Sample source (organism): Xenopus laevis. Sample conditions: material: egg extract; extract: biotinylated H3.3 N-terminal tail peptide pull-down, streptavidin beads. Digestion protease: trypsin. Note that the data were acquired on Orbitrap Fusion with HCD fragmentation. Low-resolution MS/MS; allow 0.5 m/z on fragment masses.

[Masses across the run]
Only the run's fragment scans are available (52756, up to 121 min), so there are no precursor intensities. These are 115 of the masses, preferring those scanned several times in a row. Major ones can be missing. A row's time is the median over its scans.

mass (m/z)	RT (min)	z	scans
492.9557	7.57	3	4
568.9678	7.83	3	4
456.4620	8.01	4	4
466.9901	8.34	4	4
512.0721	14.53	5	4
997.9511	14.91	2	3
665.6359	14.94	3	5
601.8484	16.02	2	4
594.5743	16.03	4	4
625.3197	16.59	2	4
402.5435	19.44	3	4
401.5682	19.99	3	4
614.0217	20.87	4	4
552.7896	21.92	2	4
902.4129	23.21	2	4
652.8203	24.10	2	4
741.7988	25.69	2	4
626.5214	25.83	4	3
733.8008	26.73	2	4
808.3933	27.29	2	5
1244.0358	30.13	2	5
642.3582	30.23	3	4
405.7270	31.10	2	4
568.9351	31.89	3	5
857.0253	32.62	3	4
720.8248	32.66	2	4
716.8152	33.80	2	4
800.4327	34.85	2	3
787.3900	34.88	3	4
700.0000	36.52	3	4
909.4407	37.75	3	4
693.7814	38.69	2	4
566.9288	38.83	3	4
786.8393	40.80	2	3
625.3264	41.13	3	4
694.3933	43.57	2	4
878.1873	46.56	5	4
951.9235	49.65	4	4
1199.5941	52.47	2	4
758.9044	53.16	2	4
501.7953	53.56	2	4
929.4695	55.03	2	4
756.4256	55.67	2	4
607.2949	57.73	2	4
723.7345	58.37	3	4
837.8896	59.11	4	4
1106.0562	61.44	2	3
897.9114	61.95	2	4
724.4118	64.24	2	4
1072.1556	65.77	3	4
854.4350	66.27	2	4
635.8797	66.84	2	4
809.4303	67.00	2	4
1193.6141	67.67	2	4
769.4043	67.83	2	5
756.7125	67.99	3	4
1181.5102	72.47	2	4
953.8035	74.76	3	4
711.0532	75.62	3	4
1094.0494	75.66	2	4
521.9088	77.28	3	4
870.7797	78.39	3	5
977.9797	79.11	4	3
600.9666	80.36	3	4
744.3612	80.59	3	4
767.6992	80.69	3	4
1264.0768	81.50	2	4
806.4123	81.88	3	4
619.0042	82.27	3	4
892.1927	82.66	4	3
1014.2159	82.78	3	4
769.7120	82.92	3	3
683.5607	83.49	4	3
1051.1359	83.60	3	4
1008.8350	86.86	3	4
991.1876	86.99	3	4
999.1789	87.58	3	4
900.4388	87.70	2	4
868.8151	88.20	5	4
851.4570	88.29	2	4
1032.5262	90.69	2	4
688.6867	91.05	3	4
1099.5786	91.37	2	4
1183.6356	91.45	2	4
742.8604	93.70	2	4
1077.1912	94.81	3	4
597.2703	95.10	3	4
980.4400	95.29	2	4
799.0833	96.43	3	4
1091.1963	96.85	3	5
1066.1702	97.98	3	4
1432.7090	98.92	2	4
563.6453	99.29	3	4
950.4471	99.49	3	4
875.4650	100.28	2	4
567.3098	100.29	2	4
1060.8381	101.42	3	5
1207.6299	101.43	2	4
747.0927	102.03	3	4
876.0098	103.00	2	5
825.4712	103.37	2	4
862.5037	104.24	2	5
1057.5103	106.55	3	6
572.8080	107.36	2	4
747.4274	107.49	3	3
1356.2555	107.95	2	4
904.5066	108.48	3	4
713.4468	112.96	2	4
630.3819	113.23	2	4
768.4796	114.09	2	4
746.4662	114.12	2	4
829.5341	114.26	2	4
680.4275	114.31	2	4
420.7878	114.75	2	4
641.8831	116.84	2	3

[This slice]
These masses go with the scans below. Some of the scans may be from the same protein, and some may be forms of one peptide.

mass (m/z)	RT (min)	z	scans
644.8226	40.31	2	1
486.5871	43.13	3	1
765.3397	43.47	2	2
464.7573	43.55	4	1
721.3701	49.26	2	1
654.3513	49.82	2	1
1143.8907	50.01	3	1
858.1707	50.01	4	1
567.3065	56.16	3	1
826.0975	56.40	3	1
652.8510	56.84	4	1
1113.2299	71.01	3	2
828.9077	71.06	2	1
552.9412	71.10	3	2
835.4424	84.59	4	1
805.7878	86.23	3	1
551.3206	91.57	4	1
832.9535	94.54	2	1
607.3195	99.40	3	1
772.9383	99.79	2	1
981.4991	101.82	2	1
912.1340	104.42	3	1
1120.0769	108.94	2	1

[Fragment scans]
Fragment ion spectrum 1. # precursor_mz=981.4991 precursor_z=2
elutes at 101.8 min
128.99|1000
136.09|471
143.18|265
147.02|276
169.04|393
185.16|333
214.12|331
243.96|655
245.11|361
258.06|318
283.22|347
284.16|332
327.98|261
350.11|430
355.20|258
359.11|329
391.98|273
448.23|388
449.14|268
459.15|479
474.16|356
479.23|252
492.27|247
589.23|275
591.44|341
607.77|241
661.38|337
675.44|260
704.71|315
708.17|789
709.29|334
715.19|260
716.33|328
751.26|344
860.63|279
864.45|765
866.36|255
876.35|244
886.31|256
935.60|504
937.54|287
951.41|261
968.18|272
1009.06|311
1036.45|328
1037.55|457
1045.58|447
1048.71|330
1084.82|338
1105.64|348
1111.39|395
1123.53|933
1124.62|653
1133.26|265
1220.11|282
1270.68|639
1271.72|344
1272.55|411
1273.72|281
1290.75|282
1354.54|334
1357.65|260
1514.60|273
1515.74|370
Fragment matches: 147.02 y(1)+ +K, 708.17 y(6)+, 864.45 y(8)+ +GV, 935.60 y(9)+ +A, 1036.45 y(10)+ +T, 1123.53 y(11)+ +S, 1270.68 y(12)+ +F, 143.18 b(2)+ +AA, 214.12 b(3)+ +A, 128.99 y(1)-H2O+, 448.23 y(4)+ or b(5)+, 1514.60 b(15)+ or y(14)+, 709.29 y(6)+ M+1, 1124.62 y(11)+ M+1, 1271.72 y(12)+ M+1
Rank 1: AAASFDEFSTAGVFLSTLK, 99%
Protein: Condensin complex subunit 2 (ncaph, O13067)

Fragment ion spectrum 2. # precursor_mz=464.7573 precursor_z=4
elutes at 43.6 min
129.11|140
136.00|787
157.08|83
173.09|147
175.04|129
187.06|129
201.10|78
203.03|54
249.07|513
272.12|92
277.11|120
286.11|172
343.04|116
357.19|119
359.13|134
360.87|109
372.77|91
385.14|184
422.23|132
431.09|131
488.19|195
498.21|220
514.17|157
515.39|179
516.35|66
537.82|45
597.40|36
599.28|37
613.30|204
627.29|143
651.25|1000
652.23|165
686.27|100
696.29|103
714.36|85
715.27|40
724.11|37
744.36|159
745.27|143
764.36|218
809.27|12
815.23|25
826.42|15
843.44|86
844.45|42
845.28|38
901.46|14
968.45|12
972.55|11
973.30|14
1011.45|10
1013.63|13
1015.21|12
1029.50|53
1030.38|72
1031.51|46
Fragment matches: 175.04 y(1)+ +R, 272.12 y(2)+ +P, 201.10 y(3)++ +K, 514.17 y(4)+ +N, 613.30 y(5)+ +V, 744.36 y(6)+ +M, 372.77 y(6)++, 843.44 y(7)+ +V, 422.23 y(7)++, 972.55 y(8)+ +E, 1029.50 y(9)+ +G, 515.39 y(9)++, 286.11 b(2)+ +RE, 385.14 b(3)+ +V, 498.21 b(4)+ +L, 627.29 b(5)+ +E, 714.36 b(6)+ +S, 157.08 y(1)-H2O+, 696.29 b(6)-H2O+, 129.11 a(1)+, 357.19 a(3)+, 599.28 a(5)+, 686.27 a(6)+, 715.27 b(6)+ M+1, 844.45 y(7)+ M+1
Rank 1: REVLESLGEVMVNKPR, 99%
Protein: ATP-binding cassette sub-family F member 1 (abcf1.L, Q66J73)

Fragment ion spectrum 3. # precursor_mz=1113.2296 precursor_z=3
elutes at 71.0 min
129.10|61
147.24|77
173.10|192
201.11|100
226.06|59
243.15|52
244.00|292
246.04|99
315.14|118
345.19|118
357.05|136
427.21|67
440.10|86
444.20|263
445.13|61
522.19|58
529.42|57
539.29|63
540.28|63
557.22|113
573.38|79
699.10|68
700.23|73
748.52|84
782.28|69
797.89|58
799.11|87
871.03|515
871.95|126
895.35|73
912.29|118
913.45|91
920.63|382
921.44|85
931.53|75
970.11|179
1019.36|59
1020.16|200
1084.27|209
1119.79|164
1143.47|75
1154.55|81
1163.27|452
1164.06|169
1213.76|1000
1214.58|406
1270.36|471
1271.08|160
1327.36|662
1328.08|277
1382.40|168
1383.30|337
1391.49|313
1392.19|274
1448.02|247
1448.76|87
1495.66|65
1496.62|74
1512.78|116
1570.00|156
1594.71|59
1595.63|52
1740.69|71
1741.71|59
Fragment matches: 147.24 y(1)+ +K, 246.04 y(2)+ +V, 345.19 y(3)+ +V, 573.38 y(5)+ +EV, 931.53 y(8)+ +END, 1143.47 y(10)+ +PD, 1740.69 y(15)+, 871.03 y(15)++, 920.63 y(16)++ +V, 970.11 y(17)++ +V, 1019.36 y(18)++ +V, 1084.27 y(19)++ +E, 1119.79 y(20)++ +A, 1163.27 y(21)++ +S, 1213.76 y(22)++ +T, 1270.36 y(23)++ +L, 1327.36 y(24)++ +N, 1391.49 y(25)++ +Q, 201.11 b(2)+ +TV, 315.14 b(3)+ +N, 557.22 b(5)+ +EL, 1383.30 b(25)++, 129.10 y(1)-H2O+, 539.29 b(5)-H2O+, 782.28 b(7)-NH3+, 895.35 b(8)-NH3+, 529.42 a(5)+, 173.10 a(2)+ or y(3)++, 444.20 b(4)+ or y(4)+, 912.29 b(8)+ or y(16)-NH3++, 1448.02 y(26)++ or b(26)++, 1741.71 y(15)+ M+1
Rank 1: TVNELQNLTSAEVVVPRDQTPDENDEVVVK, 99%
Protein: Insulin-like growth factor 2 mRNA-binding protein 3-A (igf2bp3-a, O73932)

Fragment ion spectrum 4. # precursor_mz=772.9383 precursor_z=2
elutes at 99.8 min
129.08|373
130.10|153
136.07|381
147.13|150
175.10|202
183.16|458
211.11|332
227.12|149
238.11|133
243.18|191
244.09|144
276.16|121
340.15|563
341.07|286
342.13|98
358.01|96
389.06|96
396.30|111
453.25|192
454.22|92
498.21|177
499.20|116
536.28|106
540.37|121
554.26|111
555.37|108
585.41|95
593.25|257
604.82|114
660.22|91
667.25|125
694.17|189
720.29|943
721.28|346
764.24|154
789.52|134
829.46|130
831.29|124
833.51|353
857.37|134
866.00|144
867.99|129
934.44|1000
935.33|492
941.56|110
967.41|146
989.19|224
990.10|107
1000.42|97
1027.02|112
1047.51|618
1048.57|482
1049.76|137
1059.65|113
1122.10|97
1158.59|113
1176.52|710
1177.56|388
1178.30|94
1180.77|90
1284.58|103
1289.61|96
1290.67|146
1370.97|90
Fragment matches: 175.10 y(1)+ +R, 276.16 y(2)+ +T, 389.06 y(3)+ +L, 720.29 y(6)+ +PFS, 833.51 y(7)+ +L, 934.44 y(8)+ +T, 1047.51 y(9)+ +I, 1176.52 y(10)+ +E, 1289.61 y(11)+ +L, 498.21 b(5)+, 1158.59 y(10)-H2O+, 238.11 b(3)-H2O+, 593.25 b(6)-H2O+, 721.28 y(6)+ M+1, 935.33 y(8)+ M+1, 1048.57 y(9)+ M+1, 1177.56 y(10)+ M+1
Rank 1: GTPLEITLPFSLTR, 99%
Protein: Leukotriene A-4 hydrolase (lta4h.L, Q6IP81)

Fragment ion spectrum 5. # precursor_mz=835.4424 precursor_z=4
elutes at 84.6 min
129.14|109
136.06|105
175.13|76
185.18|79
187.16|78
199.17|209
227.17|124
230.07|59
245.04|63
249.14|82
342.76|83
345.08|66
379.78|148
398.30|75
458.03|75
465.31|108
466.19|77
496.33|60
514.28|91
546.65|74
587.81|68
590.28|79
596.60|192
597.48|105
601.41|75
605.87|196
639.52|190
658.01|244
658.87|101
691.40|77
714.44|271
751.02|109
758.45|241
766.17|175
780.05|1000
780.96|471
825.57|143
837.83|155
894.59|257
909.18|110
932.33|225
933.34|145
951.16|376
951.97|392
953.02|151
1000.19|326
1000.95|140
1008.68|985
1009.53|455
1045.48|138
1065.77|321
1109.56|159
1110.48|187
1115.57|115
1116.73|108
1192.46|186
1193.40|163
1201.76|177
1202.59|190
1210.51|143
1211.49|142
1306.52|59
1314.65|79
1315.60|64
Fragment matches: none
Rank 1: none found

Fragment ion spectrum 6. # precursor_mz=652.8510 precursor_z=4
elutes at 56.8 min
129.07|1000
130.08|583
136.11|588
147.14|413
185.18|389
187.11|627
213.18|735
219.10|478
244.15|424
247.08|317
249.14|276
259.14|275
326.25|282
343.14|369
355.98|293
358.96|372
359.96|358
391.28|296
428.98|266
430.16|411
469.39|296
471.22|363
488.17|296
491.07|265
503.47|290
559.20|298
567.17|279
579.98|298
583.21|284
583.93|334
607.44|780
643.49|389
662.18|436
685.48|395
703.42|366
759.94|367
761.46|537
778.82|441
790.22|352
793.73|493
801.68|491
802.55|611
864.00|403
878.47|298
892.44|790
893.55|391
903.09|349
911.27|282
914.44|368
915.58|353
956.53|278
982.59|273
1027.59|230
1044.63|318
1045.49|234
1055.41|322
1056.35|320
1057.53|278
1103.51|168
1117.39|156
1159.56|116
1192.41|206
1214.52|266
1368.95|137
Fragment matches: 147.14 y(1)+ +K, 471.22 y(4)+ +PAR, 956.53 y(8)+, 1027.59 y(9)+ +A, 607.44 y(11)++ +GE, 685.48 y(13)++ +GV, 802.55 y(15)++ +SF, 213.18 b(2)+ +VL, 326.25 b(3)+ +L, 892.44 b(10)+, 129.07 y(1)-H2O+, 185.18 a(2)+, 893.55 b(10)+ M+1
Rank 1: VLLPPGGGSNISFGVGEAQTQQPARK, 90%
Protein: HN1 protein (XELAEV_18044054mg, A0A974H3G8)

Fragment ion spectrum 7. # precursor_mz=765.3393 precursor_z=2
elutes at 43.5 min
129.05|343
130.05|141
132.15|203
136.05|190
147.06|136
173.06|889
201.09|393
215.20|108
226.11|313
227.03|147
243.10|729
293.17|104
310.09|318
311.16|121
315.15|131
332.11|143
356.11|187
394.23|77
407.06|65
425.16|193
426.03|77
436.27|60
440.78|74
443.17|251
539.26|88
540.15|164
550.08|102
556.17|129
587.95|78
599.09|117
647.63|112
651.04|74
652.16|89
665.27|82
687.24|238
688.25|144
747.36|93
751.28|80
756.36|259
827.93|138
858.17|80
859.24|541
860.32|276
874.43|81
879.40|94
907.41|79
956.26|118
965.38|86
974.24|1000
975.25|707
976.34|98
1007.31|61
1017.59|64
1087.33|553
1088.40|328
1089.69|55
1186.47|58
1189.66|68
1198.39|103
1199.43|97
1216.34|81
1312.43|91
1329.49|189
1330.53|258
Fragment matches: 147.06 y(1)+ +K, 310.09 y(2)+ +Y, 540.15 y(4)+ +DD, 687.24 y(5)+ +F, 859.24 y(7)+ +GD, 974.24 y(8)+ +D, 1087.33 y(9)+ +I, 1329.49 y(11)+ +NQ, 665.27 y(11)++, 201.09 b(2)+ +TV, 315.15 b(3)+ +N, 443.17 b(4)+ +Q, 556.17 b(5)+ +I, 129.05 y(1)-H2O+, 293.17 y(2)-NH3+, 407.06 y(3)-H2O+, 956.26 y(8)-H2O+, 1198.39 y(10)-NH3+, 1312.43 y(11)-NH3+, 539.26 b(5)-NH3+, 173.06 a(2)+, 425.16 y(3)+ or b(4)-H2O+, 756.36 prec-H2O++, 136.05 Imm-Y, 860.32 y(7)+ M+1, 975.25 y(8)+ M+1, 1088.40 y(9)+ M+1, 1199.43 y(10)-NH3+ M+1
Rank 1: TVNQIDGDFDDYK, 99%
Protein: ATP-binding cassette sub-family F member 1 (abcf1.L, Q66J73)

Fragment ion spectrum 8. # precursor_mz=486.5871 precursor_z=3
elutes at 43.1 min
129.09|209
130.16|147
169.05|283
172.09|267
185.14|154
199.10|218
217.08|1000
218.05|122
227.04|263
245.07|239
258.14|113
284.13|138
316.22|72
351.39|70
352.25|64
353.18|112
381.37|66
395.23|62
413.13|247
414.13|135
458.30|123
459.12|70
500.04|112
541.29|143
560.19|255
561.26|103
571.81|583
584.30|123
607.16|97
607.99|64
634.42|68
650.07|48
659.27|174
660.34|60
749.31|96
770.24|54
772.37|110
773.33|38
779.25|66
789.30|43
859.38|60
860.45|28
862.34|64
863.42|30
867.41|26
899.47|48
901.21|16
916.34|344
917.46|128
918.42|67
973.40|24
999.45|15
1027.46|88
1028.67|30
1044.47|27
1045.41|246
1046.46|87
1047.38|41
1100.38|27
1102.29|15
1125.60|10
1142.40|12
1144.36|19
Fragment matches: 560.19 y(4)+, 659.27 y(5)+ +V, 772.37 y(6)+ +L, 859.38 y(7)+ +S, 916.34 y(8)+ +G, 571.81 y(10)++ +PE, 607.16 y(11)++ +A, 245.07 b(2)+ +ML, 316.22 b(3)+ +A, 129.09 y(1)-H2O+, 899.47 y(8)-NH3+, 227.04 b(2)-H2O+, 217.08 a(2)+, 258.14 y(6)+++ or y(2)-H2O+, 413.13 y(3)+ or b(4)+, 1027.46 b(10)-H2O+ or y(9)-H2O+, 1045.41 y(9)+ or b(10)+, 561.26 y(4)+ M+1, 660.34 y(5)+ M+1, 773.33 y(6)+ M+1, 860.45 y(7)+ M+1, 917.46 y(8)+ M+1
Rank 1: MLAPEGSLVFHEK, 99%
Protein: Phosphatidylinositol transfer protein, beta L homeolog (pitpnbl.L, Q7T0Q4)

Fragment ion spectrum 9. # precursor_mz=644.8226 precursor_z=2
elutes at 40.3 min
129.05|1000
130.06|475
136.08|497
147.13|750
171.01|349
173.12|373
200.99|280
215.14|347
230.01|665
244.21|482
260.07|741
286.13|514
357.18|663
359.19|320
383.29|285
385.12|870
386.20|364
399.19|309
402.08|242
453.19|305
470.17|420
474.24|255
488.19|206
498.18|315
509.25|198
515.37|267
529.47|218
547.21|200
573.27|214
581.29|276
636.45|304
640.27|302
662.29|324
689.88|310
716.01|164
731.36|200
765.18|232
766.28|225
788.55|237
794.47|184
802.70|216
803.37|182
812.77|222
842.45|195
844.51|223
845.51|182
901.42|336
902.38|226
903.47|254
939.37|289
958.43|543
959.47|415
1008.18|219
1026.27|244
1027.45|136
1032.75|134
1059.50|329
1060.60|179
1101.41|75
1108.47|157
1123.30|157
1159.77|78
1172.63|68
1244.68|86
Fragment matches: 147.13 y(1)+ +K, 260.07 y(2)+ +L, 359.19 y(3)+ +V, 488.19 y(4)+ +E, 844.51 y(8)+, 901.42 y(9)+ +G, 958.43 y(10)+ +G, 1059.50 y(11)+ +T, 230.01 b(2)+ +DN, 129.05 y(1)-H2O+, 902.38 y(9)+ M+1, 959.47 y(10)+ M+1, 1060.60 y(11)+ M+1
Rank 1: DNTGGGEGIEVLK, 99%
Protein: Phosphatidylinositol transfer protein, beta L homeolog (pitpnbl.L, Q7T0Q4)

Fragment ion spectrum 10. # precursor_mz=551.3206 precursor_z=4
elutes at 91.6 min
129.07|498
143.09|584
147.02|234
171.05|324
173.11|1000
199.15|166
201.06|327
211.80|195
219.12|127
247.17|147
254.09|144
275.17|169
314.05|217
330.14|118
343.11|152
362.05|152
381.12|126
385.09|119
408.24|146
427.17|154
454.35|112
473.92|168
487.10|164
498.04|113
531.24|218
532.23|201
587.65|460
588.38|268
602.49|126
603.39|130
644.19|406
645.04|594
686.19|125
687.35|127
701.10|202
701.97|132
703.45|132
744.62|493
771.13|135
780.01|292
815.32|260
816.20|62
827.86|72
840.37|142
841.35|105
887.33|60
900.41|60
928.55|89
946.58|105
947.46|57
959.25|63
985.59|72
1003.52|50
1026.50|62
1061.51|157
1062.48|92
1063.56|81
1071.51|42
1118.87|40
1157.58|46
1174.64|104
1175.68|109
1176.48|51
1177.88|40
Fragment matches: 147.02 y(1)+ +K, 275.17 y(2)+ +K, 602.49 y(5)+ +LTI, 946.58 y(8)+ +TKD, 473.92 y(8)++, 1061.51 y(9)+ +D, 1174.64 y(10)+ +L, 701.10 y(12)++ +LI, 744.62 y(13)++ +S, 780.01 y(14)++ +A, 201.06 b(2)+ +SL, 686.19 b(19)+++, 129.07 y(1)-H2O+, 1157.58 y(10)-NH3+, 427.17 b(4)-NH3+, 173.11 a(2)+, 887.33 a(9)+, 531.24 b(5)+ or y(9)++, 644.19 b(6)+ or y(11)++, 928.55 y(8)-H2O+ or y(17)-H2O++, 947.46 y(8)+ M+1, 1062.48 y(9)+ M+1
Rank 1: SLQDSLASLILDTKDLTIKK, 99%
Protein: Leukotriene A-4 hydrolase (lta4h.L, Q6IP81)

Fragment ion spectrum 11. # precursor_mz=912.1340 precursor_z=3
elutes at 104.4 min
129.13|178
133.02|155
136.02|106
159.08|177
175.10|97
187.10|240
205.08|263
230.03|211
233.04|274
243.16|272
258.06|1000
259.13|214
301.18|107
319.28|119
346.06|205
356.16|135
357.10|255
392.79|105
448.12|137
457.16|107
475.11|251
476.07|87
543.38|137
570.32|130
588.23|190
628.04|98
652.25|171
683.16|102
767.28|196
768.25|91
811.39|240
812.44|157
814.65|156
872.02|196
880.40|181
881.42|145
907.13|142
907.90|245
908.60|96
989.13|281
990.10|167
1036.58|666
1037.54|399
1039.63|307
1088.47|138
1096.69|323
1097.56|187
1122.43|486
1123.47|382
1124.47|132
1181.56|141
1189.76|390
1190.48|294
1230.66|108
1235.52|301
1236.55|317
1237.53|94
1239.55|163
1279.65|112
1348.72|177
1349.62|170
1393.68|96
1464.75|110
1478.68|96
Fragment matches: 175.10 y(1)+ +R, 811.39 y(7)+, 1036.58 y(9)+ +PK, 1393.68 y(12)+ +DEL, 1464.75 y(13)+ +A, 814.65 y(14)++ +Y, 872.02 y(15)++ +D, 907.90 y(16)++ +A, 989.13 y(17)++ +Y, 1039.63 y(18)++ +T, 1096.69 y(19)++ +N, 1189.76 y(20)++ +W, 1239.55 y(21)++ +V, 258.06 b(2)+ +AW, 357.10 b(3)+ +V, 230.03 a(2)+, 543.38 b(4)+ or y(14)+++, 136.02 Imm-Y, 159.08 Imm-W, 812.44 y(7)+ M+1, 1037.54 y(9)+ M+1
Rank 1: AWVWNTYADYADELPKPELLAIR, 99%
Protein: a variant or close relative of Ran-specific GTPase-activating protein (ranbp1.L, A0A8J0TPF7)

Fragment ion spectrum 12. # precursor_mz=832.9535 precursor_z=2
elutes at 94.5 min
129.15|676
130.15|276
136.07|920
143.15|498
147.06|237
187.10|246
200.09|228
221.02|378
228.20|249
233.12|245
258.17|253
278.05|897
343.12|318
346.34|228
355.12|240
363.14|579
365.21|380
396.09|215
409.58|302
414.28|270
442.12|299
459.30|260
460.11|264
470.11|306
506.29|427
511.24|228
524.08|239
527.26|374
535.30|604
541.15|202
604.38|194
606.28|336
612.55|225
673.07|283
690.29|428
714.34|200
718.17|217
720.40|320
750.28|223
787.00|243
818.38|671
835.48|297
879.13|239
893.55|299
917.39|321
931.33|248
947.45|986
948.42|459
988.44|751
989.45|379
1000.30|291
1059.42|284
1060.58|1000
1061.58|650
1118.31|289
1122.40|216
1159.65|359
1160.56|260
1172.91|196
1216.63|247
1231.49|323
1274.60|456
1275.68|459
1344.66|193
Fragment matches: 147.06 y(1)+ +K, 365.21 y(3)+ +AF, 535.30 y(5)+ +GI, 606.28 y(6)+ +A, 720.40 y(7)+ +N, 947.45 y(9)+ +IN, 1060.58 y(10)+ +L, 1159.65 y(11)+ +V, 1274.60 y(12)+ +D, 221.02 b(2)+ +YG, 278.05 b(3)+ +G, 506.29 b(5)+ +ID, 1059.42 b(10)+, 129.15 y(1)-H2O+, 363.14 a(4)+, 948.42 y(9)+ M+1, 1061.58 y(10)+ M+1, 1160.56 y(11)+ M+1, 1275.68 y(12)+ M+1
Rank 1: YGGIDVLINNAGIAFK, 99%
Protein: carbonyl reductase (NADPH) (cbr1.L, A0A1L8HCF0)

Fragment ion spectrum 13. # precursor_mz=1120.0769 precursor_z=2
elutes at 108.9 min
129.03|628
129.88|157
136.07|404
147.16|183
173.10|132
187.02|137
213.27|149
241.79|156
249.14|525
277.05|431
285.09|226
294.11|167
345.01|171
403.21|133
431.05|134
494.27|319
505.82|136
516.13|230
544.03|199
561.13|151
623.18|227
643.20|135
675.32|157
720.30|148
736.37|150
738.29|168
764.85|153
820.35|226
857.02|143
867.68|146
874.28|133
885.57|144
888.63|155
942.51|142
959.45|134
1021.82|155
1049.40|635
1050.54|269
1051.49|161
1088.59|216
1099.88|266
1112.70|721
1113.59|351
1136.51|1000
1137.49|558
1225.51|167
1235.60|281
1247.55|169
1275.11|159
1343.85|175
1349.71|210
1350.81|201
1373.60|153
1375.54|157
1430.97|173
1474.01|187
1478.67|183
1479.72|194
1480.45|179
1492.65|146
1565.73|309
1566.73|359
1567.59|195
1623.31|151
Fragment matches: 147.16 y(1)+ +K, 294.11 y(2)+ +F, 494.27 y(4)+ +SL, 623.18 y(5)+ +E, 736.37 y(6)+ +L, 1049.40 y(9)+ +PTD, 1136.51 y(10)+ +S, 1235.60 y(11)+ +V, 1349.71 y(12)+ +N, 675.32 y(12)++, 1478.67 y(13)+ +E, 1565.73 y(14)+ +S, 277.05 b(2)+ +LY, 561.13 b(5)+ +IGN, 129.03 y(1)-H2O+, 249.14 a(2)+, 136.07 Imm-Y, 1050.54 y(9)+ M+1, 1137.49 y(10)+ M+1, 1350.81 y(12)+ M+1, 1479.72 y(13)+ M+1, 1566.73 y(14)+ M+1
Rank 1: LYIGNLSENVSPTDLESLFK, 99%
Protein: Insulin-like growth factor 2 mRNA-binding protein 3-A (igf2bp3-a, O73932)

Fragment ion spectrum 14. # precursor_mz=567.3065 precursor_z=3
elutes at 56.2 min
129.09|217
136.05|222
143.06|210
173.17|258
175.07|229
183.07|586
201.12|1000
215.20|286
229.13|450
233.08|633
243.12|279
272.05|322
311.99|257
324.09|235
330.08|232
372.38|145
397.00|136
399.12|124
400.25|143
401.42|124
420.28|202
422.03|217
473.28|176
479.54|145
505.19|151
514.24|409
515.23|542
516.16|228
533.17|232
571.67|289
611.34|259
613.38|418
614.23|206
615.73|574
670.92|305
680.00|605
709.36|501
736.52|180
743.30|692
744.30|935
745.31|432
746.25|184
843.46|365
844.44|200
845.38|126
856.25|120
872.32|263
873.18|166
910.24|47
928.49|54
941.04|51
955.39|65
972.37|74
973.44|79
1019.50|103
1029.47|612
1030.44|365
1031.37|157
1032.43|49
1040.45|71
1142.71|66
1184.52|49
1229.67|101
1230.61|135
Against scan 2, this peptide measures about 156.10 Da lighter. Shared peaks include scan 2's y(4)+, y(5)+, y(6)+, y(7)+, y(7)++, y(8)+, y(9)+ and y(9)++. Moved by the same mass: scan 2's b(3)+ to 229.13 (b(2)+ here).
Fragment matches: 175.07 y(1)+ +R, 272.05 y(2)+ +P, 400.25 y(3)+ +K, 514.24 y(4)+ +N, 613.38 y(5)+ +V, 744.30 y(6)+ +M, 843.46 y(7)+ +V, 422.03 y(7)++, 972.37 y(8)+ +E, 1029.47 y(9)+ +G, 515.23 y(9)++, 1142.71 y(10)+ +L, 571.67 y(10)++, 1229.67 y(11)+ +S, 615.73 y(11)++, 680.00 y(12)++ +E, 736.52 y(13)++ +L, 229.13 b(2)+ +EV, 955.39 y(8)-NH3+, 324.09 b(3)-H2O+, 420.28 b(8)-H2O++, 201.12 a(2)+, 614.23 y(5)+ M+1, 745.31 y(6)+ M+1, 844.44 y(7)+ M+1, 1030.44 y(9)+ M+1
Rank 1: EVLESLGEVMVNKPR, 99%
Protein: ATP-binding cassette sub-family F member 1 (abcf1.L, Q66J73)

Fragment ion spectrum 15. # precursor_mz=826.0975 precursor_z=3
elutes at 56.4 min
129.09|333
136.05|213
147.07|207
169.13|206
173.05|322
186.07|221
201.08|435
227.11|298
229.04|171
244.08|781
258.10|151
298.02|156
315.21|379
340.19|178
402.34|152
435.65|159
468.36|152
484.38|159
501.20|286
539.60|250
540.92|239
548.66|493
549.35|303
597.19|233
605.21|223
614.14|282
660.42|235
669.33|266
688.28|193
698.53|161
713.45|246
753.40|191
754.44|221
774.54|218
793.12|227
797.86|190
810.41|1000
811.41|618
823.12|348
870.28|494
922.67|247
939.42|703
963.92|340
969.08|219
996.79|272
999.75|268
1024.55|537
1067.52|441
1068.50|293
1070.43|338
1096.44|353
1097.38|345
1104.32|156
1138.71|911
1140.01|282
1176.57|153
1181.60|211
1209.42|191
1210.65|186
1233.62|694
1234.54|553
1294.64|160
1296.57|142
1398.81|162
Fragment matches: 147.07 y(1)+ +K, 244.08 y(2)+ +P, 315.21 y(3)+ +A, 501.20 y(5)+ +SV, 713.45 y(7)+ +VL, 810.41 y(8)+ +P, 939.42 y(9)+ +E, 1067.52 y(10)+ +Q, 1024.55 y(19)++, 1138.71 y(21)++ +PM, 201.08 b(2)+ +AE, 298.02 b(3)+ +P, 1070.43 b(10)+, 1296.57 b(12)+ +PE, 129.09 y(1)-H2O+, 227.11 y(2)-NH3+, 597.19 y(6)-NH3+, 173.05 a(2)+, 811.41 y(8)+ M+1, 1068.50 y(10)+ M+1
Rank 1: AEPMTSRAPEPEIQEPVLSVAPK, 99%
Protein: G-patch domain-containing protein (gpatch1.L, A0A974D322)

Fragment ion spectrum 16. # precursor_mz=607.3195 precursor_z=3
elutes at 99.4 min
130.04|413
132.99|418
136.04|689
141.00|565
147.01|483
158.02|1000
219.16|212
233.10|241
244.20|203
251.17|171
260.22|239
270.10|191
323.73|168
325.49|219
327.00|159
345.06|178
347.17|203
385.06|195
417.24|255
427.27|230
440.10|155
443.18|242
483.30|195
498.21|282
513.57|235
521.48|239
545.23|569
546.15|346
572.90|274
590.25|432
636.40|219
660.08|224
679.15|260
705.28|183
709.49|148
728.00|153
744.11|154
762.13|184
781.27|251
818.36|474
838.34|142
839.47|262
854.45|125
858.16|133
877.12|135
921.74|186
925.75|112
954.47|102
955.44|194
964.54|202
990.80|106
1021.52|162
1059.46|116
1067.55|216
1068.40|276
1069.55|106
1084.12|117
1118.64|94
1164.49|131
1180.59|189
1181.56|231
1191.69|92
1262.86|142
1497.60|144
Fragment matches: 147.01 y(1)+ +K, 260.22 y(2)+ +L, 545.23 y(5)+ +GDI, 839.47 y(7)+ +YM, 954.47 y(8)+ +D, 1067.55 y(9)+ +I, 1180.59 y(10)+ +L, 440.10 y(11)+++ +H, 818.36 y(14)++ +FGL, 572.90 b(10)++, 781.27 b(14)++, 130.04 y(1)-NH3+, 158.02 a(2)+, 136.04 Imm-Y
Rank 1: NAFGLHLIDYMGDILK, 99%
Protein: Condensin complex subunit 2 (ncaph, O13067)

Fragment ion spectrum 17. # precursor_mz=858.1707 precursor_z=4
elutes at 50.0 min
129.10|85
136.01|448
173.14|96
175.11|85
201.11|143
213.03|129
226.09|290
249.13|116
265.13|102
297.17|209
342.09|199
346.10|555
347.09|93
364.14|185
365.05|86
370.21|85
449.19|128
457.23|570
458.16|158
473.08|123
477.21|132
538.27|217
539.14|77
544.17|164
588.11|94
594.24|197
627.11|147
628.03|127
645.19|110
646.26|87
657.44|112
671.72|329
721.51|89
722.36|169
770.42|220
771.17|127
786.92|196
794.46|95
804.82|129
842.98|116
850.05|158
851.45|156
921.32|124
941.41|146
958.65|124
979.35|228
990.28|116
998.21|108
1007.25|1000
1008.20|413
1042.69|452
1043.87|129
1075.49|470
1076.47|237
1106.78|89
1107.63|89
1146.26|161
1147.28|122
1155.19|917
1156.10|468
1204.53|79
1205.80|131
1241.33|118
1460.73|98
Fragment matches: 175.11 y(1)+ +R, 457.23 y(4)+ +PQG, 594.24 y(5)+ +H, 722.36 y(6)+ +Q, 1075.49 y(9)+ +PQQ, 538.27 y(9)++, 786.92 y(13)++, 958.65 y(16)++ +SQQ, 1007.25 y(17)++ +P, 671.72 y(17)+++, 1042.69 y(18)++ +A, 1106.78 y(19)++ +Q, 1155.19 y(20)++ +P, 770.42 y(20)+++, 1205.80 y(21)++ +T, 1241.33 y(22)++ +A, 201.11 b(2)+ +VT, 364.14 b(3)+ +Y, 477.21 b(4)+ +I, 342.09 y(3)-H2O+, 346.10 b(3)-H2O+, 173.14 a(2)+, 449.19 a(4)+, 136.01 Imm-Y, 458.16 y(4)+ M+1, 1076.47 y(9)+ M+1
Rank 1: VTYIPDEMATPQAPSQQLQQQPQQQHPQGR, 99%
Protein: Insulin-like growth factor 2 mRNA-binding protein 3-A (igf2bp3-a, O73932)

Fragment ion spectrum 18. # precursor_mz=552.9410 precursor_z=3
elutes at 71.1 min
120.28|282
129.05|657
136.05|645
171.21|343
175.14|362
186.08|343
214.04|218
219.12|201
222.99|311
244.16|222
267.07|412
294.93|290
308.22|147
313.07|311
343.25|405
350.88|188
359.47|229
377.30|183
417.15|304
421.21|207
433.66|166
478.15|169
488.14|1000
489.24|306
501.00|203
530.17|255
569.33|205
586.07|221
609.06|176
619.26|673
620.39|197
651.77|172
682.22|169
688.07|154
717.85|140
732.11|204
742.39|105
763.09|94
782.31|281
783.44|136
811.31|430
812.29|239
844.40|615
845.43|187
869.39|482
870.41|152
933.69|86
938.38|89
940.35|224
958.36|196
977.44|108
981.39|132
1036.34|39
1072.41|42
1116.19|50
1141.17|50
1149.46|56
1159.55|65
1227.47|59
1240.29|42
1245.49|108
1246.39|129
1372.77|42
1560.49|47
Fragment matches: 175.14 y(1)+ +R, 417.15 y(3)+ +LE, 488.14 y(4)+ +A, 619.26 y(5)+ +M, 782.31 y(6)+ +Y, 869.39 y(7)+ +S, 940.35 y(8)+ +A, 1245.49 y(11)+ +SSM, 313.07 b(3)+ +VVN, 359.47 b(7)++, 1240.29 b(12)+, 1227.47 y(11)-H2O+, 171.21 a(2)+, 136.05 Imm-Y, 489.24 y(4)+ M+1, 620.39 y(5)+ M+1, 783.44 y(6)+ M+1, 870.41 y(7)+ M+1
Rank 1: VVNVSSMASYMALER, 99%
Protein: a variant or close relative of carbonyl reductase (NADPH) (cbr1.L, A0A1L8HCF0)

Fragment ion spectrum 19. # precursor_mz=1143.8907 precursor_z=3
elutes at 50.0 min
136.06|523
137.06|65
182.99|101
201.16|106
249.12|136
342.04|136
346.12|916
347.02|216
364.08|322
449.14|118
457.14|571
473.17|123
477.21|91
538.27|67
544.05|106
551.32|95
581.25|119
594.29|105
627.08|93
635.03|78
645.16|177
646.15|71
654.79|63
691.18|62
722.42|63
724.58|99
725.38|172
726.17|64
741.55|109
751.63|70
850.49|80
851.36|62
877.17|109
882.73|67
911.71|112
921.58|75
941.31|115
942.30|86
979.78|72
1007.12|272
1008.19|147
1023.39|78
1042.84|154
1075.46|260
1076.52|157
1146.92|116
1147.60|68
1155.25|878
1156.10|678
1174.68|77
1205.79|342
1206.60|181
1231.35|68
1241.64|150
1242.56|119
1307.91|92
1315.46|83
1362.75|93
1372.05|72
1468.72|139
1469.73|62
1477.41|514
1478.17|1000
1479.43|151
The same neutral mass as scan 17, in a different charge state and at about the same time. The peaks in common include scan 17's y(5)+, y(6)+, y(9)+, y(9)++, y(17)++, y(18)++, y(20)++ and y(21)++.
Fragment matches: 457.14 y(4)+, 594.29 y(5)+ +H, 722.42 y(6)+ +Q, 850.49 y(7)+ +Q, 1075.46 y(9)+ +PQ, 538.27 y(9)++, 1007.12 y(17)++, 1042.84 y(18)++ +A, 1155.25 y(20)++ +PQ, 1205.79 y(21)++ +T, 1477.41 y(26)++, 201.16 b(2)+ +VT, 364.08 b(3)+ +Y, 477.21 b(4)+ +I, 342.04 y(3)-H2O+, 182.99 b(2)-H2O+, 346.12 b(3)-H2O+, 1478.17 b(26)-H2O++, 449.14 a(4)+, 136.06 Imm-Y, 1076.52 y(9)+ M+1
Rank 1: VTYIPDEMATPQAPSQQLQQQPQQQHPQGR, 90%
Protein: Insulin-like growth factor 2 mRNA-binding protein 3-A (igf2bp3-a, O73932)

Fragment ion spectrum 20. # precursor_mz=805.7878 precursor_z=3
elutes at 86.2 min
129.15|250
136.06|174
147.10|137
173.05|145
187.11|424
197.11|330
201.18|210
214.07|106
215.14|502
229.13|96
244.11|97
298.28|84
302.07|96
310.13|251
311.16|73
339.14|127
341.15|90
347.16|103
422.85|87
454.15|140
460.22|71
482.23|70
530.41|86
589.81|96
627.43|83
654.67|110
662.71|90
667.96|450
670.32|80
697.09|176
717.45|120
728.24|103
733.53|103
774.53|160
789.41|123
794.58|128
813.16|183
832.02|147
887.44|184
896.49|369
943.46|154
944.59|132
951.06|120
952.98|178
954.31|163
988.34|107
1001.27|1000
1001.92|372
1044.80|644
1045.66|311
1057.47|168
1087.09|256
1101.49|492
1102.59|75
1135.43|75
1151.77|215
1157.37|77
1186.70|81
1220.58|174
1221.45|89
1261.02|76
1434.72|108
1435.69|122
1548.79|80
Fragment matches: 147.10 y(1)+ +K, 347.16 y(3)+ +TV, 460.22 y(4)+ +I, 717.45 y(6)+ +RT, 943.46 y(8)+ +PE, 1057.47 y(9)+ +N, 1220.58 y(10)+ +Y, 1434.72 y(12)+ +TL, 774.53 y(13)++ +L, 832.02 y(14)++ +D, 952.98 y(16)++ +LQ, 1001.27 y(17)++ +P, 1044.80 y(18)++ +S, 1101.49 y(19)++ +I, 1151.77 y(20)++ +T, 215.14 b(2)+ +IT, 1135.43 b(20)++, 229.13 y(2)-NH3+, 197.11 b(2)-H2O+, 310.13 b(3)-H2O+, 187.11 a(2)+, 136.06 Imm-Y, 1221.45 y(10)+ M+1
Rank 1: ITISPLQDLTLYNPERTITVK, 99%
Protein: Insulin-like growth factor 2 mRNA-binding protein 3-A (igf2bp3-a, O73932) (or a close relative)

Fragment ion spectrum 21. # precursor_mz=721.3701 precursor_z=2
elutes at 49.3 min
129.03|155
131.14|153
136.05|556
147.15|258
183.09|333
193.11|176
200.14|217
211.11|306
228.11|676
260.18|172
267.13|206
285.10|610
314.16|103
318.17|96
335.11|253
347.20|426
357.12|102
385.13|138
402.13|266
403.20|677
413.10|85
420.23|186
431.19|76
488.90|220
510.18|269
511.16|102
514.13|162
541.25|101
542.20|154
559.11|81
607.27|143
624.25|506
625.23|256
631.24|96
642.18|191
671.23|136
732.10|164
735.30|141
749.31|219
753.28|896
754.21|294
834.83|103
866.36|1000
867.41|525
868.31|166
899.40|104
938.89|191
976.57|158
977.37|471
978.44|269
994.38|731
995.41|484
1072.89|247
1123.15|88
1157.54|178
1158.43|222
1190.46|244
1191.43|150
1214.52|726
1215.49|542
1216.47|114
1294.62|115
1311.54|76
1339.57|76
Fragment matches: 147.15 y(1)+ +K, 260.18 y(2)+ +L, 347.20 y(3)+ +S, 510.18 y(4)+ +Y, 624.25 y(5)+ +N, 753.28 y(6)+ +E, 866.36 y(7)+ +L, 994.38 y(8)+ +Q, 1157.54 y(9)+ +Y, 1214.52 y(10)+ +G, 228.11 b(2)+ +LN, 285.10 b(3)+ +G, 129.03 y(1)-H2O+, 607.27 y(5)-NH3+, 735.30 y(6)-H2O+, 977.37 y(8)-NH3+, 1311.54 y(11)-NH3+, 211.11 b(2)-NH3+, 267.13 b(3)-H2O+, 431.19 b(4)-NH3+, 559.11 b(5)-NH3+, 671.23 b(6)-H2O+, 200.14 a(2)+, 420.23 a(4)+, 136.05 Imm-Y, 511.16 y(4)+ M+1, 625.23 y(5)+ M+1, 754.21 y(6)+ M+1, 867.41 y(7)+ M+1, 978.44 y(8)-NH3+ M+1, 995.41 y(8)+ M+1, 1215.49 y(10)+ M+1
Rank 1: LNGYQLENYSLK, 99%
Protein: Insulin-like growth factor 2 mRNA-binding protein 3-A (igf2bp3-a, O73932) (or a close relative)

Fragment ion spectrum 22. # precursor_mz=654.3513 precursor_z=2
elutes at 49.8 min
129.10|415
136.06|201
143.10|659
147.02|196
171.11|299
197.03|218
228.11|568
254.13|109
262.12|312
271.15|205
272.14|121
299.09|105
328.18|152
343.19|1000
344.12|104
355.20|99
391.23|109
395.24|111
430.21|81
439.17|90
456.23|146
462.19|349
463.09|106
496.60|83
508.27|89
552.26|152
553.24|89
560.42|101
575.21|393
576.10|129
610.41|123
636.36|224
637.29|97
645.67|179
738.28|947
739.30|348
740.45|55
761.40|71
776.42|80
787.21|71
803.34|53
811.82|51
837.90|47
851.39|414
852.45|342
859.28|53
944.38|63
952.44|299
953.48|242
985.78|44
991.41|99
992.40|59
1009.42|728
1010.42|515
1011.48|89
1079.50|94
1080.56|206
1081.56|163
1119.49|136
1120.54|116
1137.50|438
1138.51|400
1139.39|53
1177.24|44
Fragment matches: 262.12 y(2)+ +SR, 391.23 y(3)+ +E, 462.19 y(4)+ +A, 575.21 y(5)+ +I, 738.28 y(6)+ +Y, 851.39 y(7)+ +L, 952.44 y(8)+ +T, 1009.42 y(9)+ +G, 1080.56 y(10)+ +A, 1137.50 y(11)+ +G, 171.11 b(2)+ +GL, 228.11 b(3)+ +G, 299.09 b(4)+ +A, 991.41 y(9)-H2O+, 1119.49 y(11)-H2O+, 560.42 y(11)-H2O++, 439.17 b(6)-H2O+, 552.26 b(7)-H2O+, 143.10 a(2)+, 271.15 a(4)+, 328.18 a(5)+, 136.06 Imm-Y, 463.09 y(4)+ M+1, 576.10 y(5)+ M+1, 739.30 y(6)+ M+1, 1010.42 y(9)+ M+1, 1081.56 y(10)+ M+1
Rank 1: GLGAGTLYIAESR, 99%
Protein: Methylosome subunit pICln (clns1a.L, Q6NRW7)

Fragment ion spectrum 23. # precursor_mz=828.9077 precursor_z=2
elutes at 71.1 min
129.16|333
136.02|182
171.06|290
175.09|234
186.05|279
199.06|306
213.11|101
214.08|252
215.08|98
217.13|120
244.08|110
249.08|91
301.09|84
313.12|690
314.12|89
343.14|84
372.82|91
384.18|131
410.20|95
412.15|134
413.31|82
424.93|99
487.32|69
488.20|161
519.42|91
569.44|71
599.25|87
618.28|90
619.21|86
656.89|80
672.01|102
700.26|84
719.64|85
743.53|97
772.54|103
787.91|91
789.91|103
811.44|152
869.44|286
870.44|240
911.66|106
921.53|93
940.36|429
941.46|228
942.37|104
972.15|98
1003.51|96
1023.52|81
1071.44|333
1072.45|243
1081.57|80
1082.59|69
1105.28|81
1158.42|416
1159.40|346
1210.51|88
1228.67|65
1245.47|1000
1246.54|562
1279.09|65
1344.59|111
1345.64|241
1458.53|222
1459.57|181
Same neutral mass as scan 18, at another charge and at about the same time. Shared peaks include scan 18's b(3)+, y(1)+, y(4)+, y(5)+, y(7)+, y(8)+ and y(11)+.
Fragment matches: 175.09 y(1)+ +R, 488.20 y(4)+ +ALE, 619.21 y(5)+ +M, 869.44 y(7)+ +SY, 940.36 y(8)+ +A, 1071.44 y(9)+ +M, 1158.42 y(10)+ +S, 1245.47 y(11)+ +S, 1344.59 y(12)+ +V, 1458.53 y(13)+ +N, 199.06 b(2)+ +VV, 313.12 b(3)+ +N, 412.15 b(4)+ +V, 700.26 b(7)-NH3+, 171.06 a(2)+, 384.18 a(4)+, 136.02 Imm-Y, 941.46 y(8)+ M+1, 1072.45 y(9)+ M+1, 1159.40 y(10)+ M+1, 1246.54 y(11)+ M+1, 1459.57 y(13)+ M+1
Rank 1: VVNVSSMASYMALER, 99%
Protein: a variant or close relative of carbonyl reductase (NADPH) (cbr1.L, A0A1L8HCF0)

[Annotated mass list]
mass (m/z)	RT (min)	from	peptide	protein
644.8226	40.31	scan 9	DNTGGGEGIEVLK	pitpnbl.L
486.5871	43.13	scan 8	MLAPEGSLVFHEK	pitpnbl.L
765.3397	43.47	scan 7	TVNQIDGDFDDYK	abcf1.L
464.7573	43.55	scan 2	REVLESLGEVMVNKPR	abcf1.L
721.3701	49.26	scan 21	LNGYQLENYSLK	igf2bp3-a (or a close relative)
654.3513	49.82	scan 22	GLGAGTLYIAESR	clns1a.L
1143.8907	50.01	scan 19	VTYIPDEMATPQAPSQQLQQQPQQQHPQGR	igf2bp3-a
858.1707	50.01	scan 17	VTYIPDEMATPQAPSQQLQQQPQQQHPQGR	igf2bp3-a
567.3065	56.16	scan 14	EVLESLGEVMVNKPR	abcf1.L
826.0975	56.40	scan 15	AEPMTSRAPEPEIQEPVLSVAPK	gpatch1.L
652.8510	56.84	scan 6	VLLPPGGGSNISFGVGEAQTQQPARK	HN1 protein (A0A974H3G8)
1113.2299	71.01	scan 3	TVNELQNLTSAEVVVPRDQTPDENDEVVVK	igf2bp3-a
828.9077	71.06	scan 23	VVNVSSMASYMALER	a variant or close relative of cbr1.L
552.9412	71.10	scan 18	VVNVSSMASYMALER	a variant or close relative of cbr1.L
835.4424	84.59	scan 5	unlabelled	-
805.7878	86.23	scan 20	ITISPLQDLTLYNPERTITVK	igf2bp3-a (or a close relative)
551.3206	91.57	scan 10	SLQDSLASLILDTKDLTIKK	lta4h.L
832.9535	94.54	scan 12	YGGIDVLINNAGIAFK	cbr1.L
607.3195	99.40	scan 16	NAFGLHLIDYMGDILK	ncaph
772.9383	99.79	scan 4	GTPLEITLPFSLTR	lta4h.L
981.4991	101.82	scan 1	AAASFDEFSTAGVFLSTLK	ncaph
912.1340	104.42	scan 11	AWVWNTYADYADELPKPELLAIR	a variant or close relative of ranbp1.L
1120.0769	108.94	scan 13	LYIGNLSENVSPTDLESLFK	igf2bp3-a

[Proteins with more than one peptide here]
- Scans 1 and 16: 2 peptides of Condensin complex subunit 2 (ncaph, O13067). These scans cover residues 117-132 and 234-252 of its 699 residues.
- Scans 2, 7 and 14: 3 peptides of ATP-binding cassette sub-family F member 1 (abcf1.L, Q66J73). These scans cover residues 857-885 of its 888 residues.
- Scans 3, 13, 17, 19, 20 and 21: 5 peptides of Insulin-like growth factor 2 mRNA-binding protein 3-A (igf2bp3-a, O73932). These scans cover residues 4-23, 139-180, 320-340 and 522-551 of its 594 residues. 2 of the peptides could also come from a close relative.
- Scans 4 and 10: 2 peptides of Leukotriene A-4 hydrolase (lta4h.L, Q6IP81). These scans cover residues 41-60 and 80-93 of its 609 residues.
- Scans 8 and 9: 2 peptides of Phosphatidylinositol transfer protein, beta L homeolog (pitpnbl.L, Q7T0Q4). These scans cover residues 32-44 and 74-86 of its 271 residues.
- Scans 12, 18 and 23: 2 peptides of carbonyl reductase (NADPH) (cbr1.L, A0A1L8HCF0) or of its close relatives.